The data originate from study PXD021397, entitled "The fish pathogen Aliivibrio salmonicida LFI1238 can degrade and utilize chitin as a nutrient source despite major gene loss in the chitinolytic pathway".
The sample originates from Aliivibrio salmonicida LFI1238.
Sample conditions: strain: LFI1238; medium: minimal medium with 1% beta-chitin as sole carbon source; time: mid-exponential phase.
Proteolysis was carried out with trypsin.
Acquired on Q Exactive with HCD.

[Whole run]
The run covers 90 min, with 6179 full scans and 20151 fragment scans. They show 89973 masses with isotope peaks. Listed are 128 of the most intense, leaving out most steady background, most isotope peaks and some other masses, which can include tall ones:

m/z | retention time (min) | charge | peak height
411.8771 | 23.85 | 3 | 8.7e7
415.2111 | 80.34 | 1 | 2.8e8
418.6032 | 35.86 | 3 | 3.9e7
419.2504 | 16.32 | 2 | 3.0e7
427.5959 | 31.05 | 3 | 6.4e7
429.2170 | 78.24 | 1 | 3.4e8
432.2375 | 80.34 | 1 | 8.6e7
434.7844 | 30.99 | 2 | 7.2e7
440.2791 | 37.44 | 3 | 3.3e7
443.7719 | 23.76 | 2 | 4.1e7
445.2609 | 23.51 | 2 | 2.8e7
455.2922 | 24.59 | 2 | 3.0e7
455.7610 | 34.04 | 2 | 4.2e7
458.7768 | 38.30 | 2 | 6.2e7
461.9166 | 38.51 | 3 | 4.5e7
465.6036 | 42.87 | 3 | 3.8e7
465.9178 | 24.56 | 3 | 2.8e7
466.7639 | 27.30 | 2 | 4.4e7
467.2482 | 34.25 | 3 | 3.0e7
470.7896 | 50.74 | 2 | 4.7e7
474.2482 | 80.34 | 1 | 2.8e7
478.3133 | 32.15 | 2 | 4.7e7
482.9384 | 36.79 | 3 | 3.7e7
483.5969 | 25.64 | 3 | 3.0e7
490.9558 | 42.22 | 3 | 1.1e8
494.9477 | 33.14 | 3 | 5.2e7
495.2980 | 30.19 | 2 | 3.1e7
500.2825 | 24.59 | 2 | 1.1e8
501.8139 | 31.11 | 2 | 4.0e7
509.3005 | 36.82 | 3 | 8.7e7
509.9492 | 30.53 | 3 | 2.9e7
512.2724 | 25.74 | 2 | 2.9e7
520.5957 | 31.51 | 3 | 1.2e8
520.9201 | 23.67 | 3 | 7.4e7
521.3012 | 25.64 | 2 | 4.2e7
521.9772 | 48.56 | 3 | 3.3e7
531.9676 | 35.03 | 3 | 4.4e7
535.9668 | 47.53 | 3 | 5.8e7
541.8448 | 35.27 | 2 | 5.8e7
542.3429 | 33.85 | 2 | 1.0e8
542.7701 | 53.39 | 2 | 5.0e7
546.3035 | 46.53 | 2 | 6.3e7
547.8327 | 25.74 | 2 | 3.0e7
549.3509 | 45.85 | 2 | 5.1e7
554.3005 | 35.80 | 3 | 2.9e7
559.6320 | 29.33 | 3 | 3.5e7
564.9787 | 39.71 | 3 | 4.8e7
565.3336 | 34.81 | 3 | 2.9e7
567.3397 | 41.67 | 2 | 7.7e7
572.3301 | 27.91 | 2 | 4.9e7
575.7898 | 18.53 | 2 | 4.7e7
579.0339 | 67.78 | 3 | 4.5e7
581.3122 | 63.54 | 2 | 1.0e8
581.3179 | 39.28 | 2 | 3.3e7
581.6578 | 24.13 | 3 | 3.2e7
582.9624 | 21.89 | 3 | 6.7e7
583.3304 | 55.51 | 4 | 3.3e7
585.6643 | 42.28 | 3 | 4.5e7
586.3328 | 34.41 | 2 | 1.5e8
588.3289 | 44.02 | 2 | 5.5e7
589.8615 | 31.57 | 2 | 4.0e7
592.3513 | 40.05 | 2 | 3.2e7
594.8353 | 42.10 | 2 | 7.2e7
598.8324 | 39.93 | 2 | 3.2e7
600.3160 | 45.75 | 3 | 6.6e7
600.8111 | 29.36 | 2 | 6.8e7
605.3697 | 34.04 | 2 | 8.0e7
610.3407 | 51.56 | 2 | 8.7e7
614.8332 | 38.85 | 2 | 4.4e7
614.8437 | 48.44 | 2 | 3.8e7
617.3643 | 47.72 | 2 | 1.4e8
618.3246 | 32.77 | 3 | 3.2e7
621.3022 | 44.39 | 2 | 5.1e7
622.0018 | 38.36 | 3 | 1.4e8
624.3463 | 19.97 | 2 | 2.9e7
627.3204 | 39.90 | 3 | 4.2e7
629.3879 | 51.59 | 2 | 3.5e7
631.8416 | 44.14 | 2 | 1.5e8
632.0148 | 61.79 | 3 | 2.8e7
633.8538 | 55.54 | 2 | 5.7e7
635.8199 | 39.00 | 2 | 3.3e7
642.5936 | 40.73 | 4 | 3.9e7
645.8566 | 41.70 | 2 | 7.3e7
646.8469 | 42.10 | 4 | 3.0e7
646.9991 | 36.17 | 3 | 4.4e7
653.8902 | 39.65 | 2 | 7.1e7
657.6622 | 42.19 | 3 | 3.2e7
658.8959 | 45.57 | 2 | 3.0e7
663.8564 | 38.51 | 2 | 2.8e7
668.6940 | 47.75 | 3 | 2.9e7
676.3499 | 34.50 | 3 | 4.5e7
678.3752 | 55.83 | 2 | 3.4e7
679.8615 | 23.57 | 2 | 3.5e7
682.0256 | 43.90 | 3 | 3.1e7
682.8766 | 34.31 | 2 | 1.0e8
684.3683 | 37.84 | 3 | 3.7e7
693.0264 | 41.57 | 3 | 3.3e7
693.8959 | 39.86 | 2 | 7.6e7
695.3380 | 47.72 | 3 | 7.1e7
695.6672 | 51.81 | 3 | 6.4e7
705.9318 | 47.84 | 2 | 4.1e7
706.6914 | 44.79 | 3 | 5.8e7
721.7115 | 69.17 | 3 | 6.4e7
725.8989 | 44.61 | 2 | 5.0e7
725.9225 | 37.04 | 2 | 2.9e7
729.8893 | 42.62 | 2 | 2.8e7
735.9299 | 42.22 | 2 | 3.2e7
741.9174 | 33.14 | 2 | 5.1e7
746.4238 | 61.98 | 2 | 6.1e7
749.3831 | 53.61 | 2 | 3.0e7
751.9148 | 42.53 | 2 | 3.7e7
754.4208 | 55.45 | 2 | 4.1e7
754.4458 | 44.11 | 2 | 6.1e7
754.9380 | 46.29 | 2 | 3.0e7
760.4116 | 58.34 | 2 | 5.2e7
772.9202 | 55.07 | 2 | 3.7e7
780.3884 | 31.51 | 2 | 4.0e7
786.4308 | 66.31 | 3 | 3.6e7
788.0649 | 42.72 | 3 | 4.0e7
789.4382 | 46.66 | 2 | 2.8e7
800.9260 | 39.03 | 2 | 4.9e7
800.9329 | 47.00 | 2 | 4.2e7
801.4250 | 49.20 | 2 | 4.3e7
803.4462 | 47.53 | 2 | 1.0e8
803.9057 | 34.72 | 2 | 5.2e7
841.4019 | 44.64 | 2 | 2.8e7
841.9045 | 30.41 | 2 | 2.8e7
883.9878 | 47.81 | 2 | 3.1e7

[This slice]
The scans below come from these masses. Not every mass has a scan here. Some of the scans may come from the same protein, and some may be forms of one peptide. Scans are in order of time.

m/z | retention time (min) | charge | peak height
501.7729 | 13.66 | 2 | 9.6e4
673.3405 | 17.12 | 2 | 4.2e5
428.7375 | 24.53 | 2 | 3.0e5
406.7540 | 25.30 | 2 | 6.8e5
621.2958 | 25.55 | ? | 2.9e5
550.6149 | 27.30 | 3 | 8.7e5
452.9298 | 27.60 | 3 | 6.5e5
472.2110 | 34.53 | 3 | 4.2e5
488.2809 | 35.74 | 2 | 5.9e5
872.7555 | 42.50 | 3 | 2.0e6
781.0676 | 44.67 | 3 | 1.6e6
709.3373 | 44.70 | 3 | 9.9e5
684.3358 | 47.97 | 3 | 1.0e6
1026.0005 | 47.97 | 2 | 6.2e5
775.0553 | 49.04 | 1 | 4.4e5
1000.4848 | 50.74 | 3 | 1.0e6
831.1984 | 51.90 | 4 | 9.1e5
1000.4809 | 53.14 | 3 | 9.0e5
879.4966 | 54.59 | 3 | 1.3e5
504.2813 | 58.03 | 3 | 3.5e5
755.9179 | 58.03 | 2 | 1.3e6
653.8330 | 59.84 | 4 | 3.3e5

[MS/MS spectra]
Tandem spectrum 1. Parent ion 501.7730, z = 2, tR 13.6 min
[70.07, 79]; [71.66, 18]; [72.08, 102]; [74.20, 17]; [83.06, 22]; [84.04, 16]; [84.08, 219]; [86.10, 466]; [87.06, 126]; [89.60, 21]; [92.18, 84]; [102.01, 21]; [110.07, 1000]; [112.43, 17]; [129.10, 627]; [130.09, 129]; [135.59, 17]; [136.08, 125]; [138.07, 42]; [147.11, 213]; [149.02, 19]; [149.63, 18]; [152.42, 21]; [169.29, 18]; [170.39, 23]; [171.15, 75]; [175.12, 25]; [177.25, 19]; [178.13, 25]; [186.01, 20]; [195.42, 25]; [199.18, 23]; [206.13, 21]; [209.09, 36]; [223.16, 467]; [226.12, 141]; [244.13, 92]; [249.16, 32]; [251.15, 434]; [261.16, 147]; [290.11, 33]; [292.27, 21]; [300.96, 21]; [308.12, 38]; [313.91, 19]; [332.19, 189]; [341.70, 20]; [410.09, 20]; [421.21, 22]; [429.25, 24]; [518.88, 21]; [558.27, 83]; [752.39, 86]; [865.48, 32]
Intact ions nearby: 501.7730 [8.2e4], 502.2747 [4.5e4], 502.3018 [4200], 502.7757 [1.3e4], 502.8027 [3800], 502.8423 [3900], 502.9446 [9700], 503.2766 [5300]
ID: HLGSYIANK - almost certain
Protein: Quinolinate synthase (nadA, B6EGK6)
Labelled peaks:
ion	m/z
Imm-K-NH3	84.08
Imm-L/I	86.10
Imm-N	87.06
Imm-H	110.07
y1-H2O	129.10
y1-NH3	130.09
Imm-Y	136.08
y1	147.11
a2	223.16
y2-NH3	244.13
b2	251.15
y2	261.16
GSY-H2O internal	290.11
GSY internal	308.12
y3	332.19
LGSY internal	421.21
b5	558.27
y7	752.39
y8	865.48

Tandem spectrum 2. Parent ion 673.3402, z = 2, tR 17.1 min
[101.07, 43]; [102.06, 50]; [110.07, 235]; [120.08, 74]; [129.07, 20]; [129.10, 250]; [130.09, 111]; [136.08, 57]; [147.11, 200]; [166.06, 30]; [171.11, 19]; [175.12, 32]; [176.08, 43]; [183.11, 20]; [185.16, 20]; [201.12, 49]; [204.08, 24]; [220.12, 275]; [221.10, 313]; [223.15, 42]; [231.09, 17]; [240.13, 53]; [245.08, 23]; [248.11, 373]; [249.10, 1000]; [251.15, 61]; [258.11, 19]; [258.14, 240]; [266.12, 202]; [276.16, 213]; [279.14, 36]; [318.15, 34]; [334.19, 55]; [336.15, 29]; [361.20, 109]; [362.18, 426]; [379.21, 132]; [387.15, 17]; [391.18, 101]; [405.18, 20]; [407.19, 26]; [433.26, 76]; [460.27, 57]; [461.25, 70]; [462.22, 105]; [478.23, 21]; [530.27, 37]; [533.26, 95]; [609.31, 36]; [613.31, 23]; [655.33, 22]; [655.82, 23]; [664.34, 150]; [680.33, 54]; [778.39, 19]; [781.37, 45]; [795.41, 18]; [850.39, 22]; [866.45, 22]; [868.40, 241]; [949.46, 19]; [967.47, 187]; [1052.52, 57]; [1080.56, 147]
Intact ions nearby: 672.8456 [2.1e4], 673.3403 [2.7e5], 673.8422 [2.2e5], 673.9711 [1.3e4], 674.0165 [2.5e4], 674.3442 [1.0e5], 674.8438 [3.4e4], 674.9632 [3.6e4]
ID: QHLVSTFAADEK - almost certain
Protein: Alpha-1,4 glucan phosphorylase (malP, B6EQ29)
Labelled peaks:
ion	m/z
a1	101.07
Imm-E	102.06
Imm-H	110.07
Imm-F	120.08
y1-H2O	129.10
y1-NH3	130.09
y1	147.11
HL-CO internal	223.15
DE internal	245.08
b2-H2O	248.11
b2-NH3	249.10
HL internal	251.15
AAD internal	258.11
y2-H2O	258.14
b2	266.12
y2	276.16
STF-H2O internal	318.15
STF internal	336.15
b3-H2O	361.20
b3-NH3	362.18
b3	379.21
AADE internal	387.15
y3	391.18
FAAD internal	405.18
STFA internal	407.19
b4-H2O	460.27
b4-NH3	461.25
y4	462.22
y5	533.26
y11++	609.31
p-H2O++	664.34
y6	680.33
y7	781.37
b7-H2O	795.41
y8-H2O	850.39
b8-H2O	866.45
y8	868.40
y9-H2O	949.46
y9	967.47
b10-H2O	1052.52
y10	1080.56

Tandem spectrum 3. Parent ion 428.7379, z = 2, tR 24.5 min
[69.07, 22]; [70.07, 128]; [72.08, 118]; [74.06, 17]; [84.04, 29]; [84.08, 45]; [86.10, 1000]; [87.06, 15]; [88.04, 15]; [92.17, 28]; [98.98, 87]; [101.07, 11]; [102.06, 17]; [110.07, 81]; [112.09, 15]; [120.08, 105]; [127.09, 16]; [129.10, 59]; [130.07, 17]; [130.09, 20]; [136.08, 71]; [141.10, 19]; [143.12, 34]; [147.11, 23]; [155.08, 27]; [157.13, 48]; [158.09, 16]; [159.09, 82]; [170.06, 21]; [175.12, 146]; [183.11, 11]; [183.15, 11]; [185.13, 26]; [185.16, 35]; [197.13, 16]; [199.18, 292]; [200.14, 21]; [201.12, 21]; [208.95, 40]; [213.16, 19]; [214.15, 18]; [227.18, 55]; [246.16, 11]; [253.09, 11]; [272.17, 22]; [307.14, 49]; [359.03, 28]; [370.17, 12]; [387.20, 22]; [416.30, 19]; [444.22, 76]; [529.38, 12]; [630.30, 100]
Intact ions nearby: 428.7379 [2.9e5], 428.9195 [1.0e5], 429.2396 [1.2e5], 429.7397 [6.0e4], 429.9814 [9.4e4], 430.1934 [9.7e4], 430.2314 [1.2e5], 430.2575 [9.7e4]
ID: IIWGPDR - highly likely
Protein: Quinolinate synthase (nadA, B6EGK6)
Labelled peaks:
ion	m/z
Imm-P	70.07
Imm-L/I	86.10
Imm-D	88.04
Imm-R-NH3	112.09
GP-CO internal	127.09
GP internal	155.08
y1-NH3	158.09
Imm-W	159.09
y1	175.12
a2	199.18
b2	227.18
y5-NH3++	307.14
y3-NH3	370.17
y3	387.20
y4	444.22
y5	630.30

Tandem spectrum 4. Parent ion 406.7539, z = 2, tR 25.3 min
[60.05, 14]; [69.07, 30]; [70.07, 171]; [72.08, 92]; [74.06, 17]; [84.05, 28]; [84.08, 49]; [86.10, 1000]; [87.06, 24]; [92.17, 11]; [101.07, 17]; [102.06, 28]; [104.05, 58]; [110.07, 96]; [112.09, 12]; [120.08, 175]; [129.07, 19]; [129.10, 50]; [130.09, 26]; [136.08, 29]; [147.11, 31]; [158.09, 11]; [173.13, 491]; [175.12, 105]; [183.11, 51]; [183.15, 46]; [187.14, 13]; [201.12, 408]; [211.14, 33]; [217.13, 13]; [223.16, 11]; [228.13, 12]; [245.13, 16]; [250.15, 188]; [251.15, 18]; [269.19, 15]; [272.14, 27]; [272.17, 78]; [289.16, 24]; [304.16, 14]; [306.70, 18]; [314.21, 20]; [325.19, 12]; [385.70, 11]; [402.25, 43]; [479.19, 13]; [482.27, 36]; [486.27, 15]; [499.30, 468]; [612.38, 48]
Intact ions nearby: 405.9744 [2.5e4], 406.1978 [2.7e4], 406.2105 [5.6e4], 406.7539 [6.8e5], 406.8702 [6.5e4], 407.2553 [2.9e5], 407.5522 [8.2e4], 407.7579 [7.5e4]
ID: SLIPLNR - almost certain
Protein: Quinolinate synthase (nadA, B6EGK6)
Labelled peaks:
ion	m/z
a1	60.05
Imm-P	70.07
Imm-L/I	86.10
Imm-N	87.06
Imm-R-NH3	112.09
y1-NH3	158.09
a2	173.13
y1	175.12
b2-H2O	183.11
IP-CO internal	183.15
b2	201.12
IP internal	211.14
LN internal	228.13
y4++	250.15
y2-NH3	272.14
y2	289.16
y5++	306.70
b3	314.21
PLN internal	325.19
y3	402.25
y4-NH3	482.27
y4	499.30
y5	612.38

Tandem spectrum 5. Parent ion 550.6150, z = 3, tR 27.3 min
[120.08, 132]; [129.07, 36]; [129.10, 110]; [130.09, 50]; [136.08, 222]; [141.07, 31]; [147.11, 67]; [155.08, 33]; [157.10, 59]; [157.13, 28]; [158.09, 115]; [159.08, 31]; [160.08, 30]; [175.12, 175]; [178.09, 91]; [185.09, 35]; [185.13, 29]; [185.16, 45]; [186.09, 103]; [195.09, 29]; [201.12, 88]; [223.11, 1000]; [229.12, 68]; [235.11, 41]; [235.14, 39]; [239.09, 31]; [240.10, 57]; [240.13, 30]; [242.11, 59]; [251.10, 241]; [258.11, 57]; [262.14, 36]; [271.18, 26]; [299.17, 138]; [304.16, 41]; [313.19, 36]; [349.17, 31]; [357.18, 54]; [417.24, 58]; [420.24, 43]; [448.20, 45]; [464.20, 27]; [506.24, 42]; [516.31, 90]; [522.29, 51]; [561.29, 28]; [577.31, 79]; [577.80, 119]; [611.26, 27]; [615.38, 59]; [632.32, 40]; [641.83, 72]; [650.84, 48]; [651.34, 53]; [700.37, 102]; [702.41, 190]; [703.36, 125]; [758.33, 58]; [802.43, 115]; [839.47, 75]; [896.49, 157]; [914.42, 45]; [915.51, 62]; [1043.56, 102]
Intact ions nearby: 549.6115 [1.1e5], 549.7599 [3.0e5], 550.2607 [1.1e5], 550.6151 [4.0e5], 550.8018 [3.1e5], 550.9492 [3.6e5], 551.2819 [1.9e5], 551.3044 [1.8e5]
ID: SYVEQFGHSVVIER - almost certain
Protein: DUF2442 domain-containing protein (VSAL_II0559, B6ERI0)
Labelled peaks:
ion	m/z
Imm-F	120.08
Imm-Y	136.08
y1-NH3	158.09
y1	175.12
GH internal	195.09
VE-CO internal	201.12
a2	223.11
VE internal	229.12
EQ-H2O internal	240.10
b2	251.10
EQ internal	258.11
y2	304.16
VEQ internal	357.18
y3	417.24
y7++	420.24
y4	516.31
y9++	522.29
y10-H2O++	577.31
y10-NH3++	577.80
y5	615.38
y11-H2O++	641.83
y11++	650.84
y11++ isotope	651.34
y12++	700.37
y6	702.41
y7	839.47
y8	896.49
y9	1043.56
Probable co-eluting peptide: SPGVFFDSDK [z=2] - y1 147.11, b2 185.09, b3 242.11, y2 262.14, y3 349.17, y4 464.20, y5 611.26, y6 758.33, y8 914.42

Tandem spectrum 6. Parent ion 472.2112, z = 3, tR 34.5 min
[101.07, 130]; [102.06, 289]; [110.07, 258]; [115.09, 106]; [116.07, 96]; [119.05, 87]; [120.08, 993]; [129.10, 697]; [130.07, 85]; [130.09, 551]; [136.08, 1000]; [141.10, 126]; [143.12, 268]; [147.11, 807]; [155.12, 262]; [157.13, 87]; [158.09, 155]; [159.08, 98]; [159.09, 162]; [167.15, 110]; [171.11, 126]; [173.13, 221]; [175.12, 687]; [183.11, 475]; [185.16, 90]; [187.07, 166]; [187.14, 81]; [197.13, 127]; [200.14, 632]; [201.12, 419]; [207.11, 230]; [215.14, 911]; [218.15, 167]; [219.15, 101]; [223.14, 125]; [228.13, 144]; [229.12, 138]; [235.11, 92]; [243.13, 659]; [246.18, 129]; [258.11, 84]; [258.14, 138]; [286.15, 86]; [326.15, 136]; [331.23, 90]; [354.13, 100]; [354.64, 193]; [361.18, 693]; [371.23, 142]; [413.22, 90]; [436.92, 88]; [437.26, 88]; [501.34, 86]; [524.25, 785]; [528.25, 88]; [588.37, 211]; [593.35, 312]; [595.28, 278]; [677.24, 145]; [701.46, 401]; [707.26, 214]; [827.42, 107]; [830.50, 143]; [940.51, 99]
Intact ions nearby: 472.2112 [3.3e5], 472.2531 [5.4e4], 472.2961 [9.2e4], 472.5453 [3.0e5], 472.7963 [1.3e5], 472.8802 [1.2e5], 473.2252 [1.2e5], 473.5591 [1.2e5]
ID: none found

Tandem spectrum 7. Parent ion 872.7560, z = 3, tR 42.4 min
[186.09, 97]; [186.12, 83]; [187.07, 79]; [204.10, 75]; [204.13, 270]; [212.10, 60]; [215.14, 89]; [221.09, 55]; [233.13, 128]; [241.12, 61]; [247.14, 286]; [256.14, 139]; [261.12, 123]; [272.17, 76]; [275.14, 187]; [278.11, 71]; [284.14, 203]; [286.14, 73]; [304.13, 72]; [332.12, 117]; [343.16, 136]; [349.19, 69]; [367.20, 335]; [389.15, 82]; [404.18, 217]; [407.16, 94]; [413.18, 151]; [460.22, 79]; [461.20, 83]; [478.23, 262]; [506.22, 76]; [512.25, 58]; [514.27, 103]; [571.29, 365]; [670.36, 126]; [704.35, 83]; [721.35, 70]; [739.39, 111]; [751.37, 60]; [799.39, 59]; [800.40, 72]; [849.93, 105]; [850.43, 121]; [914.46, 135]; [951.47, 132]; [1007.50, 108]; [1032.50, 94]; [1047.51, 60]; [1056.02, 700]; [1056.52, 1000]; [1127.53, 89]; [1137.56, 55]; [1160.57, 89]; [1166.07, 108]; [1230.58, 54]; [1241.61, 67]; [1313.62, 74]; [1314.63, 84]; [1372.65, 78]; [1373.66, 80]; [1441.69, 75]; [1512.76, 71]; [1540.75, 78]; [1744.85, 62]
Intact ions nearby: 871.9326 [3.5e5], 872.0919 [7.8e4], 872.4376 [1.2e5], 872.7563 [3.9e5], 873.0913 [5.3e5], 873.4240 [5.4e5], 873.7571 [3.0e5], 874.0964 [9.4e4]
ID: GVEGYPWEVARPDYAQQVGFYGK - almost certain
Protein: Alpha-1,4 glucan phosphorylase (malP, B6EQ29)
Labelled peaks:
ion	m/z
y2-H2O	186.12
y2	204.13
b3	286.14
b4	343.16
y3-H2O	349.19
y3	367.20
PWE internal	413.18
a5	478.23
b5	506.22
PWEV internal	512.25
y4	514.27
y5	571.29
y6	670.36
PWEVAR internal	739.39
y14++	800.40
y15++	849.93
y15++ isotope	850.43
y16++	914.46
y17++	1007.50
y18-NH3++	1047.51
y18++	1056.02
y18++ isotope	1056.52
y19++	1137.56
y10	1160.57
y20++	1166.07
y21++	1230.58
y12	1372.65
y12 isotope	1373.66

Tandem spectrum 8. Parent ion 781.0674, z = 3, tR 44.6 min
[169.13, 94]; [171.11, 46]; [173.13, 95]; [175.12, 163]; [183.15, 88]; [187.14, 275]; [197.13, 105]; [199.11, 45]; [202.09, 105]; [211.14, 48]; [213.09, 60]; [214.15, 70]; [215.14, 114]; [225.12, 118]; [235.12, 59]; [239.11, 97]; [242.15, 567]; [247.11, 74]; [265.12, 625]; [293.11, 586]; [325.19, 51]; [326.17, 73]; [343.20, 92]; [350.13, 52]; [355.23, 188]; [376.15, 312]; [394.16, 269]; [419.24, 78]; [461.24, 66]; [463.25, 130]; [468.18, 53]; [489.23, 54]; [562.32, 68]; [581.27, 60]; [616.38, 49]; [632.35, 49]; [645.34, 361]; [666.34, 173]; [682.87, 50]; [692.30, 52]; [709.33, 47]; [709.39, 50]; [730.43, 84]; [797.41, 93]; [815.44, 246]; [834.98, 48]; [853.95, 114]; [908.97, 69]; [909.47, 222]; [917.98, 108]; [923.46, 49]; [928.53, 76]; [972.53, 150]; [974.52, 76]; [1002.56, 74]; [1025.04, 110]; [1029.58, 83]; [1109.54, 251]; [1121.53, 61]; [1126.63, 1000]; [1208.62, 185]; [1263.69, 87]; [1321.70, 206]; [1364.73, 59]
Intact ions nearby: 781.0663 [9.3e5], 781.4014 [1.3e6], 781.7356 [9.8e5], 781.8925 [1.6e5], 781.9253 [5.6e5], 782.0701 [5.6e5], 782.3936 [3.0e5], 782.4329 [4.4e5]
ID: YETIQLNDTHPTIGIPELMR - almost certain
Protein: Alpha-1,4 glucan phosphorylase (malP, B6EQ29)
Labelled peaks:
ion	m/z
IG internal	171.11
y1	175.12
IP-CO internal	183.15
TI-CO internal	187.14
TI-H2O internal	197.13
PT internal	199.11
IP internal	211.14
TI internal	215.14
HP internal	235.12
TH internal	239.11
a2	265.12
b2	293.11
TIQ-H2O internal	325.19
TIQ internal	343.20
b3-H2O	376.15
b3	394.16
y3	419.24
NDTH internal	468.18
b4-H2O	489.23
y11++	632.35
y5	645.34
y12++	682.87
y14++	797.41
y7	815.44
y15++	853.95
y16-H2O++	908.97
y16-NH3++	909.47
y16++	917.98
y8	928.53
y17++	974.52
y18++	1025.04
y9	1029.58
y10	1126.63
y11	1263.69
y12	1364.73
Probable co-eluting peptide: IQLVGDDLFVTNTK [z=2] - b2 242.15, b3 355.23, y4 463.25, y5 562.32, y6 709.39, y10 1109.54, y11 1208.62, y12 1321.70

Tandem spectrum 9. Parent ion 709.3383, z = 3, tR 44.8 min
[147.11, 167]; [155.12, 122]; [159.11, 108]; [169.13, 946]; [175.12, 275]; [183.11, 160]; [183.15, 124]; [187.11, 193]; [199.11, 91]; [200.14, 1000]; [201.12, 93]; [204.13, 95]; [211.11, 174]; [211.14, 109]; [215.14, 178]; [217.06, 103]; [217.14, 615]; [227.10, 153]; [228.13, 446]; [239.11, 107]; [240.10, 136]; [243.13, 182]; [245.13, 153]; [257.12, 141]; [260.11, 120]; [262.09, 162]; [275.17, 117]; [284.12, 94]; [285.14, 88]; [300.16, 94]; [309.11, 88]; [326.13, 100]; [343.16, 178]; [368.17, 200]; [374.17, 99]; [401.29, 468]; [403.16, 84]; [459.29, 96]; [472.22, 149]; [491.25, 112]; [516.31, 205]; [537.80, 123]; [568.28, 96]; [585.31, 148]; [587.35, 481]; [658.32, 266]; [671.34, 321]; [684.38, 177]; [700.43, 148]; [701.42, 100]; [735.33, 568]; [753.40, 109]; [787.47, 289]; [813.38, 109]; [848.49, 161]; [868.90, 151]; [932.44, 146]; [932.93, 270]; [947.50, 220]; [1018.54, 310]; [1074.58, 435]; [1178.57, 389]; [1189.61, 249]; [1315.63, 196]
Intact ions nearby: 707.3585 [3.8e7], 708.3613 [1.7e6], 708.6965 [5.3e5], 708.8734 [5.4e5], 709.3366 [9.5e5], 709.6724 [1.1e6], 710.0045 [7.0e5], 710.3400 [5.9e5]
ID: LMQQYFHC(cam)AC(cam)SIADILR - almost certain
Protein: Alpha-1,4 glucan phosphorylase (malP, B6EQ29)
Labelled peaks:
ion	m/z
y1	175.12
a2	217.14
b2	245.13
IAD internal	300.16
y3	401.29
y4	516.31
y5	587.35
y11++	658.32
y6	700.43
y7	787.47
y13++	813.38
y14-NH3++	868.90
y15-H2O++	932.44
y15-NH3++	932.93
y8	947.50
y9	1018.54
y10	1178.57
y11	1315.63

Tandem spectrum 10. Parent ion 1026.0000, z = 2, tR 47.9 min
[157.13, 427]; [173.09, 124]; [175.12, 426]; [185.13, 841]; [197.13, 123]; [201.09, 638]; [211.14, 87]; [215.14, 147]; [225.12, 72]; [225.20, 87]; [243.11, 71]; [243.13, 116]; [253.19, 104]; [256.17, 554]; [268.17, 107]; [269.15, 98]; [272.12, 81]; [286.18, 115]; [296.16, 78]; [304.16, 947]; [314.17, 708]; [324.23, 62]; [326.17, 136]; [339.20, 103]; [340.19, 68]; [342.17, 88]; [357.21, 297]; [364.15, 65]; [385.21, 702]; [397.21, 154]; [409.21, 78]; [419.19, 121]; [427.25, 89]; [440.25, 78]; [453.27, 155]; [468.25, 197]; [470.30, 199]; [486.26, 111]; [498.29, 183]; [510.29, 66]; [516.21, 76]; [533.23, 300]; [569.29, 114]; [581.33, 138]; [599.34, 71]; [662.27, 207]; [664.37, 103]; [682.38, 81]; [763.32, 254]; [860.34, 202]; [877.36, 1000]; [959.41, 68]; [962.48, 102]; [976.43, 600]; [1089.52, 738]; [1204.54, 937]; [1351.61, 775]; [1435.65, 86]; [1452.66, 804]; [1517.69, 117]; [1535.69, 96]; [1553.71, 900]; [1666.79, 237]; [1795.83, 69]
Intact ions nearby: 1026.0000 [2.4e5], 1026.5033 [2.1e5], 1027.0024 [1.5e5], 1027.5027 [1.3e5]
ID: ALAELTTFDLVNTENDER - almost certain
Protein: Alpha-1,4 glucan phosphorylase (malP, B6EQ29)
Labelled peaks:
ion	m/z
a2	157.13
AE-CO internal	173.09
y1	175.12
b2	185.13
LT-H2O internal	197.13
AE internal	201.09
LT internal	215.14
EL-H2O internal	225.12
EL internal	243.13
b3	256.17
LAE-H2O internal	296.16
y2	304.16
LAE internal	314.17
a4	357.21
TFD internal	364.15
b4	385.21
y3	419.19
LAEL internal	427.25
a5	470.30
b5	498.29
y4-NH3	516.21
y4	533.23
b6-H2O	581.33
b6	599.34
y5	662.27
b7-H2O	682.38
y6	763.32
y7-NH3	860.34
y7	877.36
y8-NH3	959.41
b9	962.48
y8	976.43
y9	1089.52
y10	1204.54
y11	1351.61
y12	1452.66
y13-H2O	1535.69
y13	1553.71
y14	1666.79
y15	1795.83

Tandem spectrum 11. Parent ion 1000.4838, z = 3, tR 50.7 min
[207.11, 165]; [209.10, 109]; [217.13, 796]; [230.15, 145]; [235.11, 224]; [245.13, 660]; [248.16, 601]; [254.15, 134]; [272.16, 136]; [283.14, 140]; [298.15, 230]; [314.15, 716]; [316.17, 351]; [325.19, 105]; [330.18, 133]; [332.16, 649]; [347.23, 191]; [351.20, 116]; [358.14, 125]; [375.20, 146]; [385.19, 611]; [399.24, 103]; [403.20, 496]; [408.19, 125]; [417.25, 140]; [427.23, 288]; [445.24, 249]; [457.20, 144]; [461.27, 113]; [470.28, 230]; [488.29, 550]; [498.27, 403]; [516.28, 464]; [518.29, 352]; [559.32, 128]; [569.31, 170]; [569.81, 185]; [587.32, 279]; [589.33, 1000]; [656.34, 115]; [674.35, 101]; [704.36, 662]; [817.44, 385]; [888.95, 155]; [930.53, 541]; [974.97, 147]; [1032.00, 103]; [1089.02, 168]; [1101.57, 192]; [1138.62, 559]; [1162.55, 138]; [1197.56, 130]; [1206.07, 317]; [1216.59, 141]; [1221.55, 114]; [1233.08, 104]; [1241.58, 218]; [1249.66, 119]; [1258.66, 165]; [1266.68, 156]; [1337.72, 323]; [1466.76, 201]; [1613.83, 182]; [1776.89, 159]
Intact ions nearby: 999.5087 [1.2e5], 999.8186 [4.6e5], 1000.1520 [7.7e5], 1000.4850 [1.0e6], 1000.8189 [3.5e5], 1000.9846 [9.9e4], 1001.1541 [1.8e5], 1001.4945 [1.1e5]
ID: APFSLASFNNGDYFEAQHALIDAGNVTK picked at isotope +2 - almost certain
Protein: Alpha-1,4 glucan phosphorylase (malP, B6EQ29)
Labelled peaks:
ion	m/z
FS-CO internal	207.11
HA internal	209.10
PF-CO internal	217.13
y2-H2O	230.15
FS internal	235.11
PF internal	245.13
y2	248.16
SLA-H2O internal	254.15
SLA internal	272.16
b3-H2O	298.15
PFS-H2O internal	314.15
b3	316.17
PFS internal	332.16
y3	347.23
DAGN internal	358.14
a4	375.20
b4-H2O	385.19
b4	403.20
PFSL internal	445.24
y4	461.27
a5	488.29
b5-H2O	498.27
b5	516.28
y5	518.29
a6	559.32
b6-H2O	569.31
y11++	569.81
b6	587.32
y6	589.33
b7-H2O	656.34
b7	674.35
y7	704.36
y8	817.44
y16++	888.95
y9	930.53
y18++	974.97
y19++	1032.00
y20++	1089.02
y11	1138.62
y21++	1162.55
y22-NH3++	1197.56
y22++	1206.07
b12	1221.55
y23-NH3++	1233.08
y23++	1241.58
y12-NH3	1249.66
y12	1266.68
y13	1337.72
y14	1466.76
y15	1613.83
y16	1776.89

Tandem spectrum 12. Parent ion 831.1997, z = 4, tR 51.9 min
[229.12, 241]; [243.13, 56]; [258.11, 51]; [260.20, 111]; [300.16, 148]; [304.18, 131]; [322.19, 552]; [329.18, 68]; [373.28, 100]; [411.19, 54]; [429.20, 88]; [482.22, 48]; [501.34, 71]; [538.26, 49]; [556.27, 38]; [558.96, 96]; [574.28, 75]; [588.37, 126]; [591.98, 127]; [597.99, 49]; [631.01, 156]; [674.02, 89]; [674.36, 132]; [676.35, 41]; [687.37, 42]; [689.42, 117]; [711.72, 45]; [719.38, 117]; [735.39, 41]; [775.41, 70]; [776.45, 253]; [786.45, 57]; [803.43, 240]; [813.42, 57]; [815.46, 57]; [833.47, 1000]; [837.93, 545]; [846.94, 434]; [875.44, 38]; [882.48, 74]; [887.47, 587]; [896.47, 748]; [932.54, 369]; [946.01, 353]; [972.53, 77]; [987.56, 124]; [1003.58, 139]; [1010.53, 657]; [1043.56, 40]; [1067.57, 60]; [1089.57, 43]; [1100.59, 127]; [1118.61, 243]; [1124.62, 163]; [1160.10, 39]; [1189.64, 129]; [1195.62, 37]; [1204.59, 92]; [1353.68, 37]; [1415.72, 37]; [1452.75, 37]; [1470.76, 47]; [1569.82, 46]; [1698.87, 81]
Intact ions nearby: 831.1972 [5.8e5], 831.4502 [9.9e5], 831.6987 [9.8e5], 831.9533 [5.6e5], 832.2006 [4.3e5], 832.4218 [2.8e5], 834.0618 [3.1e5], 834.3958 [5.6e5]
ID: ALHPDAAVLVHPESPASVVELADAVGSTSQLIK - almost certain
Protein: Quinolinate synthase (nadA, B6EGK6)
Labelled peaks:
ion	m/z
VE internal	229.12
EL internal	243.13
DAA internal	258.11
y2	260.20
LAD internal	300.16
b3-H2O	304.18
b3	322.19
SQL internal	329.18
y3	373.28
PESP internal	411.19
ELAD internal	429.20
PESPA internal	482.22
y4	501.34
y5	588.37
b18+++	597.99
b19+++	631.01
b20+++	674.02
b20+++ isotope	674.36
y6	689.42
b21+++	711.72
b14++	719.38
b22+++	735.39
b8	775.41
y7	776.45
b16++	803.43
y16++	815.46
y8	833.47
b17-H2O++	837.93
b17++	846.94
b18-H2O++	887.47
b18++	896.47
y9	932.54
b19++	946.01
b10	987.56
y10	1003.58
b20++	1010.53
y11-H2O	1100.59
y11	1118.61
b11	1124.62
b23++	1160.10
y12	1189.64
b24++	1195.62

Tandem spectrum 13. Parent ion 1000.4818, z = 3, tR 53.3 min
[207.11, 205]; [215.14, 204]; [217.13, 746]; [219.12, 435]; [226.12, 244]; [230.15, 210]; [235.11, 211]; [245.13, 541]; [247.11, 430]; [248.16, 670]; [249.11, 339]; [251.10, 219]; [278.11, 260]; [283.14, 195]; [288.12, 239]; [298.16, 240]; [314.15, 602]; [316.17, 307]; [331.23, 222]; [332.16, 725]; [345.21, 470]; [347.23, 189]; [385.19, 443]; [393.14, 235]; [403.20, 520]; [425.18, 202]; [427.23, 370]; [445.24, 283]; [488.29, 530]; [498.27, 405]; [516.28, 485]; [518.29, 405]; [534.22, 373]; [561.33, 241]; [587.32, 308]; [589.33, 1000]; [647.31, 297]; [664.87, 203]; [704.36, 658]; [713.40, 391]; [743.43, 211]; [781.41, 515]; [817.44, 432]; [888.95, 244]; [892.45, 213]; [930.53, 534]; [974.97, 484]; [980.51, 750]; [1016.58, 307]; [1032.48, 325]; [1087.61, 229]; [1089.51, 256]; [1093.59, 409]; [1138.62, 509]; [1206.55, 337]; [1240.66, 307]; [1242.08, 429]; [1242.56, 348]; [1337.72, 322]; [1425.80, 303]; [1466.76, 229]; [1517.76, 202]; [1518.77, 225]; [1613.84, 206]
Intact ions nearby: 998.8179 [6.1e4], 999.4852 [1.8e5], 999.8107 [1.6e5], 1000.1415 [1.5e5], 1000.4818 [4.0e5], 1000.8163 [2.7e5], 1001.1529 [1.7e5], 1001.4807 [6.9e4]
ID: APFSLASFNN(deam)GDYFEAQHALIDAGNVTK picked at isotope +1 - highly likely
Protein: Alpha-1,4 glucan phosphorylase (malP, B6EQ29)
Labelled peaks:
ion	m/z
FS-CO internal	207.11
PF-CO internal	217.13
y2-H2O	230.15
FS internal	235.11
PF internal	245.13
y2	248.16
b3-H2O	298.16
PFS-H2O internal	314.15
b3	316.17
PFS internal	332.16
y3	347.23
b4-H2O	385.19
b4	403.20
PFSL internal	445.24
a5	488.29
b5-H2O	498.27
b5	516.28
y5	518.29
b6	587.32
y6	589.33
y7	704.36
y8	817.44
y16++	888.95
y9	930.53
y18++	974.97
y19++	1032.48
y20++	1089.51
y11	1138.62
y22++	1206.55
y23++	1242.08
y13	1337.72
y14	1466.76
y15	1613.84

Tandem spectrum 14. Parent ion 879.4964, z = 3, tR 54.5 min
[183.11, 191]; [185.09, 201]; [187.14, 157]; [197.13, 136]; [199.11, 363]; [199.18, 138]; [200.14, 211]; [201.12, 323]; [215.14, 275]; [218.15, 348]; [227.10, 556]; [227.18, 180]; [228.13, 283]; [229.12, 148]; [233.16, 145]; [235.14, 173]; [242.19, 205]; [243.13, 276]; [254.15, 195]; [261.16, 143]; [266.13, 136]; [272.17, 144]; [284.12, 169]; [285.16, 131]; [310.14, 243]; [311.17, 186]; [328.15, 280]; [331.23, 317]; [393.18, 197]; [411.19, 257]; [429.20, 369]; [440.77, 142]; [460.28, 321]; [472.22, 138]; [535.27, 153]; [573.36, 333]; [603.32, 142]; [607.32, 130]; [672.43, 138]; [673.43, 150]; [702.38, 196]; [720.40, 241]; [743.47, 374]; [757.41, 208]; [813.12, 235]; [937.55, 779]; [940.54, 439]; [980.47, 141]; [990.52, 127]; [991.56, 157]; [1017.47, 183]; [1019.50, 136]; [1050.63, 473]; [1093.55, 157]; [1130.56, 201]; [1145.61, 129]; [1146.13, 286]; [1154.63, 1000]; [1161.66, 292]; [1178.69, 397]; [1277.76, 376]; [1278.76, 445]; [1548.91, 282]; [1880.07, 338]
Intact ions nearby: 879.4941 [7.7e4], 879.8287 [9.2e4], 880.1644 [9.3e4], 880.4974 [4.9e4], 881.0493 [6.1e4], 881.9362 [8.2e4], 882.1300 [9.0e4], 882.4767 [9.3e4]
ID: SLKPETTPSFGTLVQLGHAVIELAK - almost certain
Protein: DUF2442 domain-containing protein (VSAL_II0559, B6ERI0)
Labelled peaks:
ion	m/z
b2-H2O	183.11
PS internal	185.09
TL-CO internal	187.14
TL-H2O internal	197.13
TP internal	199.11
y2-H2O	200.14
b2	201.12
TL internal	215.14
y2	218.15
PE internal	227.10
VQ internal	228.13
LK internal	242.19
IE internal	243.13
GHA internal	266.13
PET-H2O internal	310.14
PET internal	328.15
y3	331.23
SFGT internal	393.18
PETT internal	429.20
y8++	440.77
y4	460.28
y5	573.36
PSFGTL internal	603.32
y6	672.43
y7	743.47
b7	757.41
y9	937.55
y18++	940.54
y10	1050.63
y22++	1154.63
y11-NH3	1161.66
y11	1178.69
y12	1277.76
y12 isotope	1278.76
y15	1548.91
y18	1880.07

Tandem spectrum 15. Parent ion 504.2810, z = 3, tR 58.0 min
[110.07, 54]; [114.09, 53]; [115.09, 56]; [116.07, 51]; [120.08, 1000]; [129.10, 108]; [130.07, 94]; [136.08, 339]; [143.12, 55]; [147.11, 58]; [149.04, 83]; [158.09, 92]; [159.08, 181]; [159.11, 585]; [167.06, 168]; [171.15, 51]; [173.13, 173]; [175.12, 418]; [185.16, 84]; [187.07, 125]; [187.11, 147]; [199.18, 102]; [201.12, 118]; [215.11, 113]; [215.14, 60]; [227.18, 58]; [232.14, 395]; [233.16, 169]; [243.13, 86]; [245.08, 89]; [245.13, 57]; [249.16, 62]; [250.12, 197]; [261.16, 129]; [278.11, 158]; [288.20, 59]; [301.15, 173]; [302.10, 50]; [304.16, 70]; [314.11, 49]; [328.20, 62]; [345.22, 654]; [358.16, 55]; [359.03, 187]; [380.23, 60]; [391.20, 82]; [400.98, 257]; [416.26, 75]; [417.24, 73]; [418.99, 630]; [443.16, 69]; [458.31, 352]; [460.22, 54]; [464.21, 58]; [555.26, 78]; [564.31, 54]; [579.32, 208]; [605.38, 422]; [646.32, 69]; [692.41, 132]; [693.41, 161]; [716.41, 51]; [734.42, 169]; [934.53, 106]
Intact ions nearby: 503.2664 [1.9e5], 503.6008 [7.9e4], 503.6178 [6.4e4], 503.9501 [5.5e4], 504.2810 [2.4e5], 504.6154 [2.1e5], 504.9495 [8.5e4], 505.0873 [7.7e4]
ID: SVNYLSLEFLIGR - almost certain
Protein: Alpha-1,4 glucan phosphorylase (malP, B6EQ29)
Labelled peaks:
ion	m/z
Imm-F	120.08
Imm-Y	136.08
y1-NH3	158.09
a2	159.11
LS-CO internal	173.13
y1	175.12
b2	187.11
LI-CO internal	199.18
LS internal	201.12
y2-NH3	215.11
LE-CO internal	215.14
LI internal	227.18
y2	232.14
FL-CO internal	233.16
LE internal	243.13
NY-CO internal	250.12
FL internal	261.16
NY internal	278.11
b3	301.15
y3-NH3	328.20
y3	345.22
NYL internal	391.20
y4	458.31
b4	464.21
y5	605.38
b6-H2O	646.32
y6-H2O	716.41
y6	734.42
y8	934.53
Probable co-eluting peptide: DADELATVLYQLR [z=3] - b2 187.07, y2 288.20, b3 302.10, y3 416.26, y4 579.32, y5 692.41

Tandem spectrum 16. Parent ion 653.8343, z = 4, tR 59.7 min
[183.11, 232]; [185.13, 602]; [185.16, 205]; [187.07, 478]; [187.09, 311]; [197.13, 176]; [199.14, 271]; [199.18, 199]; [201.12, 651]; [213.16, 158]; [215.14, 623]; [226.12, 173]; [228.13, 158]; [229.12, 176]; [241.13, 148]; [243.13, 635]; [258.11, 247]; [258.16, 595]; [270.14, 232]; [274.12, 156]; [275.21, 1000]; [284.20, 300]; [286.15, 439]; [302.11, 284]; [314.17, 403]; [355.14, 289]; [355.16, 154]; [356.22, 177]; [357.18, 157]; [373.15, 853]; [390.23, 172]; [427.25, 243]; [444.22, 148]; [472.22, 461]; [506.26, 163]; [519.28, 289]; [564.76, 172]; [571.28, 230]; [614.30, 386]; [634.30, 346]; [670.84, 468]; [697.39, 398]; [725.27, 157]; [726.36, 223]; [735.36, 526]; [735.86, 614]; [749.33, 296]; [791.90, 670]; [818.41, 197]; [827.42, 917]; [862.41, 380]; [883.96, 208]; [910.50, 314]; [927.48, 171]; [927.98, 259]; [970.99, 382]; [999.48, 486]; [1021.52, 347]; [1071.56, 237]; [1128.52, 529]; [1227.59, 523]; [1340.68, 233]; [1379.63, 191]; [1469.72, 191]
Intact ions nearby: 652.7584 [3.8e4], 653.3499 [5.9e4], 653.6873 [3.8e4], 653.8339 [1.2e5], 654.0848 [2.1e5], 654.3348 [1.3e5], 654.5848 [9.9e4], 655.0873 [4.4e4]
ID: ADWVVTSSIALEIVEHLDDEDKK - almost certain
Protein: Quinolinate synthase (nadA, B6EGK6)
Labelled peaks:
ion	m/z
VT-H2O internal	183.11
IA internal	185.13
IV-CO internal	185.16
b2	187.07
VV internal	199.14
VT internal	201.12
IV internal	213.16
LE-CO internal	215.14
VE internal	229.12
LE internal	243.13
WV-CO internal	258.16
DW-CO internal	274.12
y2	275.21
WV internal	286.15
DW internal	302.11
ALE internal	314.17
b3-H2O	355.14
LEI internal	356.22
b3	373.15
y3	390.23
IALE internal	427.25
a4	444.22
b4	472.22
y4	519.28
y9++	564.76
b5	571.28
y10++	614.30
y5	634.30
y11++	670.84
y12-H2O++	726.36
y12++	735.36
y12++ isotope	735.86
y6	749.33
y13++	791.90
y14-H2O++	818.41
y14++	827.42
y7	862.41
y15++	883.96
y16++	927.48
y16++ isotope	927.98
y17++	970.99
y8	999.48
y18++	1021.52
y9	1128.52
y10	1227.59
y11	1340.68
y12	1469.72

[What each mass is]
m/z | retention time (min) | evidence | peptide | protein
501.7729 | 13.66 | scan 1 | HLGSYIANK | nadA
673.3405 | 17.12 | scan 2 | QHLVSTFAADEK | malP
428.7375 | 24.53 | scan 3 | IIWGPDR | nadA
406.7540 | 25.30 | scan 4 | SLIPLNR | nadA
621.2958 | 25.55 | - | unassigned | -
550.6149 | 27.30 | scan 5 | SYVEQFGHSVVIER | DUF2442 domain-containing protein (B6ERI0)
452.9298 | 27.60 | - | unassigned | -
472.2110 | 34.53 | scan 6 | unassigned | -
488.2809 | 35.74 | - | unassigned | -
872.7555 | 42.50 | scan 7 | GVEGYPWEVARPDYAQQVGFYGK | malP
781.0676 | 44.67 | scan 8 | YETIQLNDTHPTIGIPELMR | malP
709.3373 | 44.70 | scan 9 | LMQQYFHC(cam)AC(cam)SIADILR | malP
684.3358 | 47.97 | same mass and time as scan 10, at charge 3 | ALAELTTFDLVNTENDER | malP
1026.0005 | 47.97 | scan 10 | ALAELTTFDLVNTENDER | malP
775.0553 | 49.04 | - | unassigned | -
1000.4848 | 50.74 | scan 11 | APFSLASFNNGDYFEAQHALIDAGNVTK picked at isotope +2 | malP
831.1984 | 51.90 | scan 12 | ALHPDAAVLVHPESPASVVELADAVGSTSQLIK | nadA
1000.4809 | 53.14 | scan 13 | APFSLASFNN(deam)GDYFEAQHALIDAGNVTK picked at isotope +1 | malP
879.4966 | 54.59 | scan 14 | SLKPETTPSFGTLVQLGHAVIELAK | DUF2442 domain-containing protein (B6ERI0)
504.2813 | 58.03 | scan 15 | SVNYLSLEFLIGR | malP
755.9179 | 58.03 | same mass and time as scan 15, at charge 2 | SVNYLSLEFLIGR | malP
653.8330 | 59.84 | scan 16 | ADWVVTSSIALEIVEHLDDEDKK | nadA

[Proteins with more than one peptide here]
- Scans 1, 3, 4, 12 and 16: 5 peptides of Quinolinate synthase (nadA, B6EGK6). These scans cover residues 150-188, 216-248 and 331-337 of its 349 residues.
- Scans 2, 7, 8, 9, 10, 11, 13 and 15: 7 peptides of Alpha-1,4 glucan phosphorylase (malP, B6EQ29). These scans cover residues 20-31, 45-62, 68-80, 171-193, 242-269, 285-301 and 316-335 of its 817 residues.
- Scans 5 and 14: 2 peptides of DUF2442 domain-containing protein (VSAL_II0559, B6ERI0). These scans cover residues 114-127 and 139-163 of its 174 residues.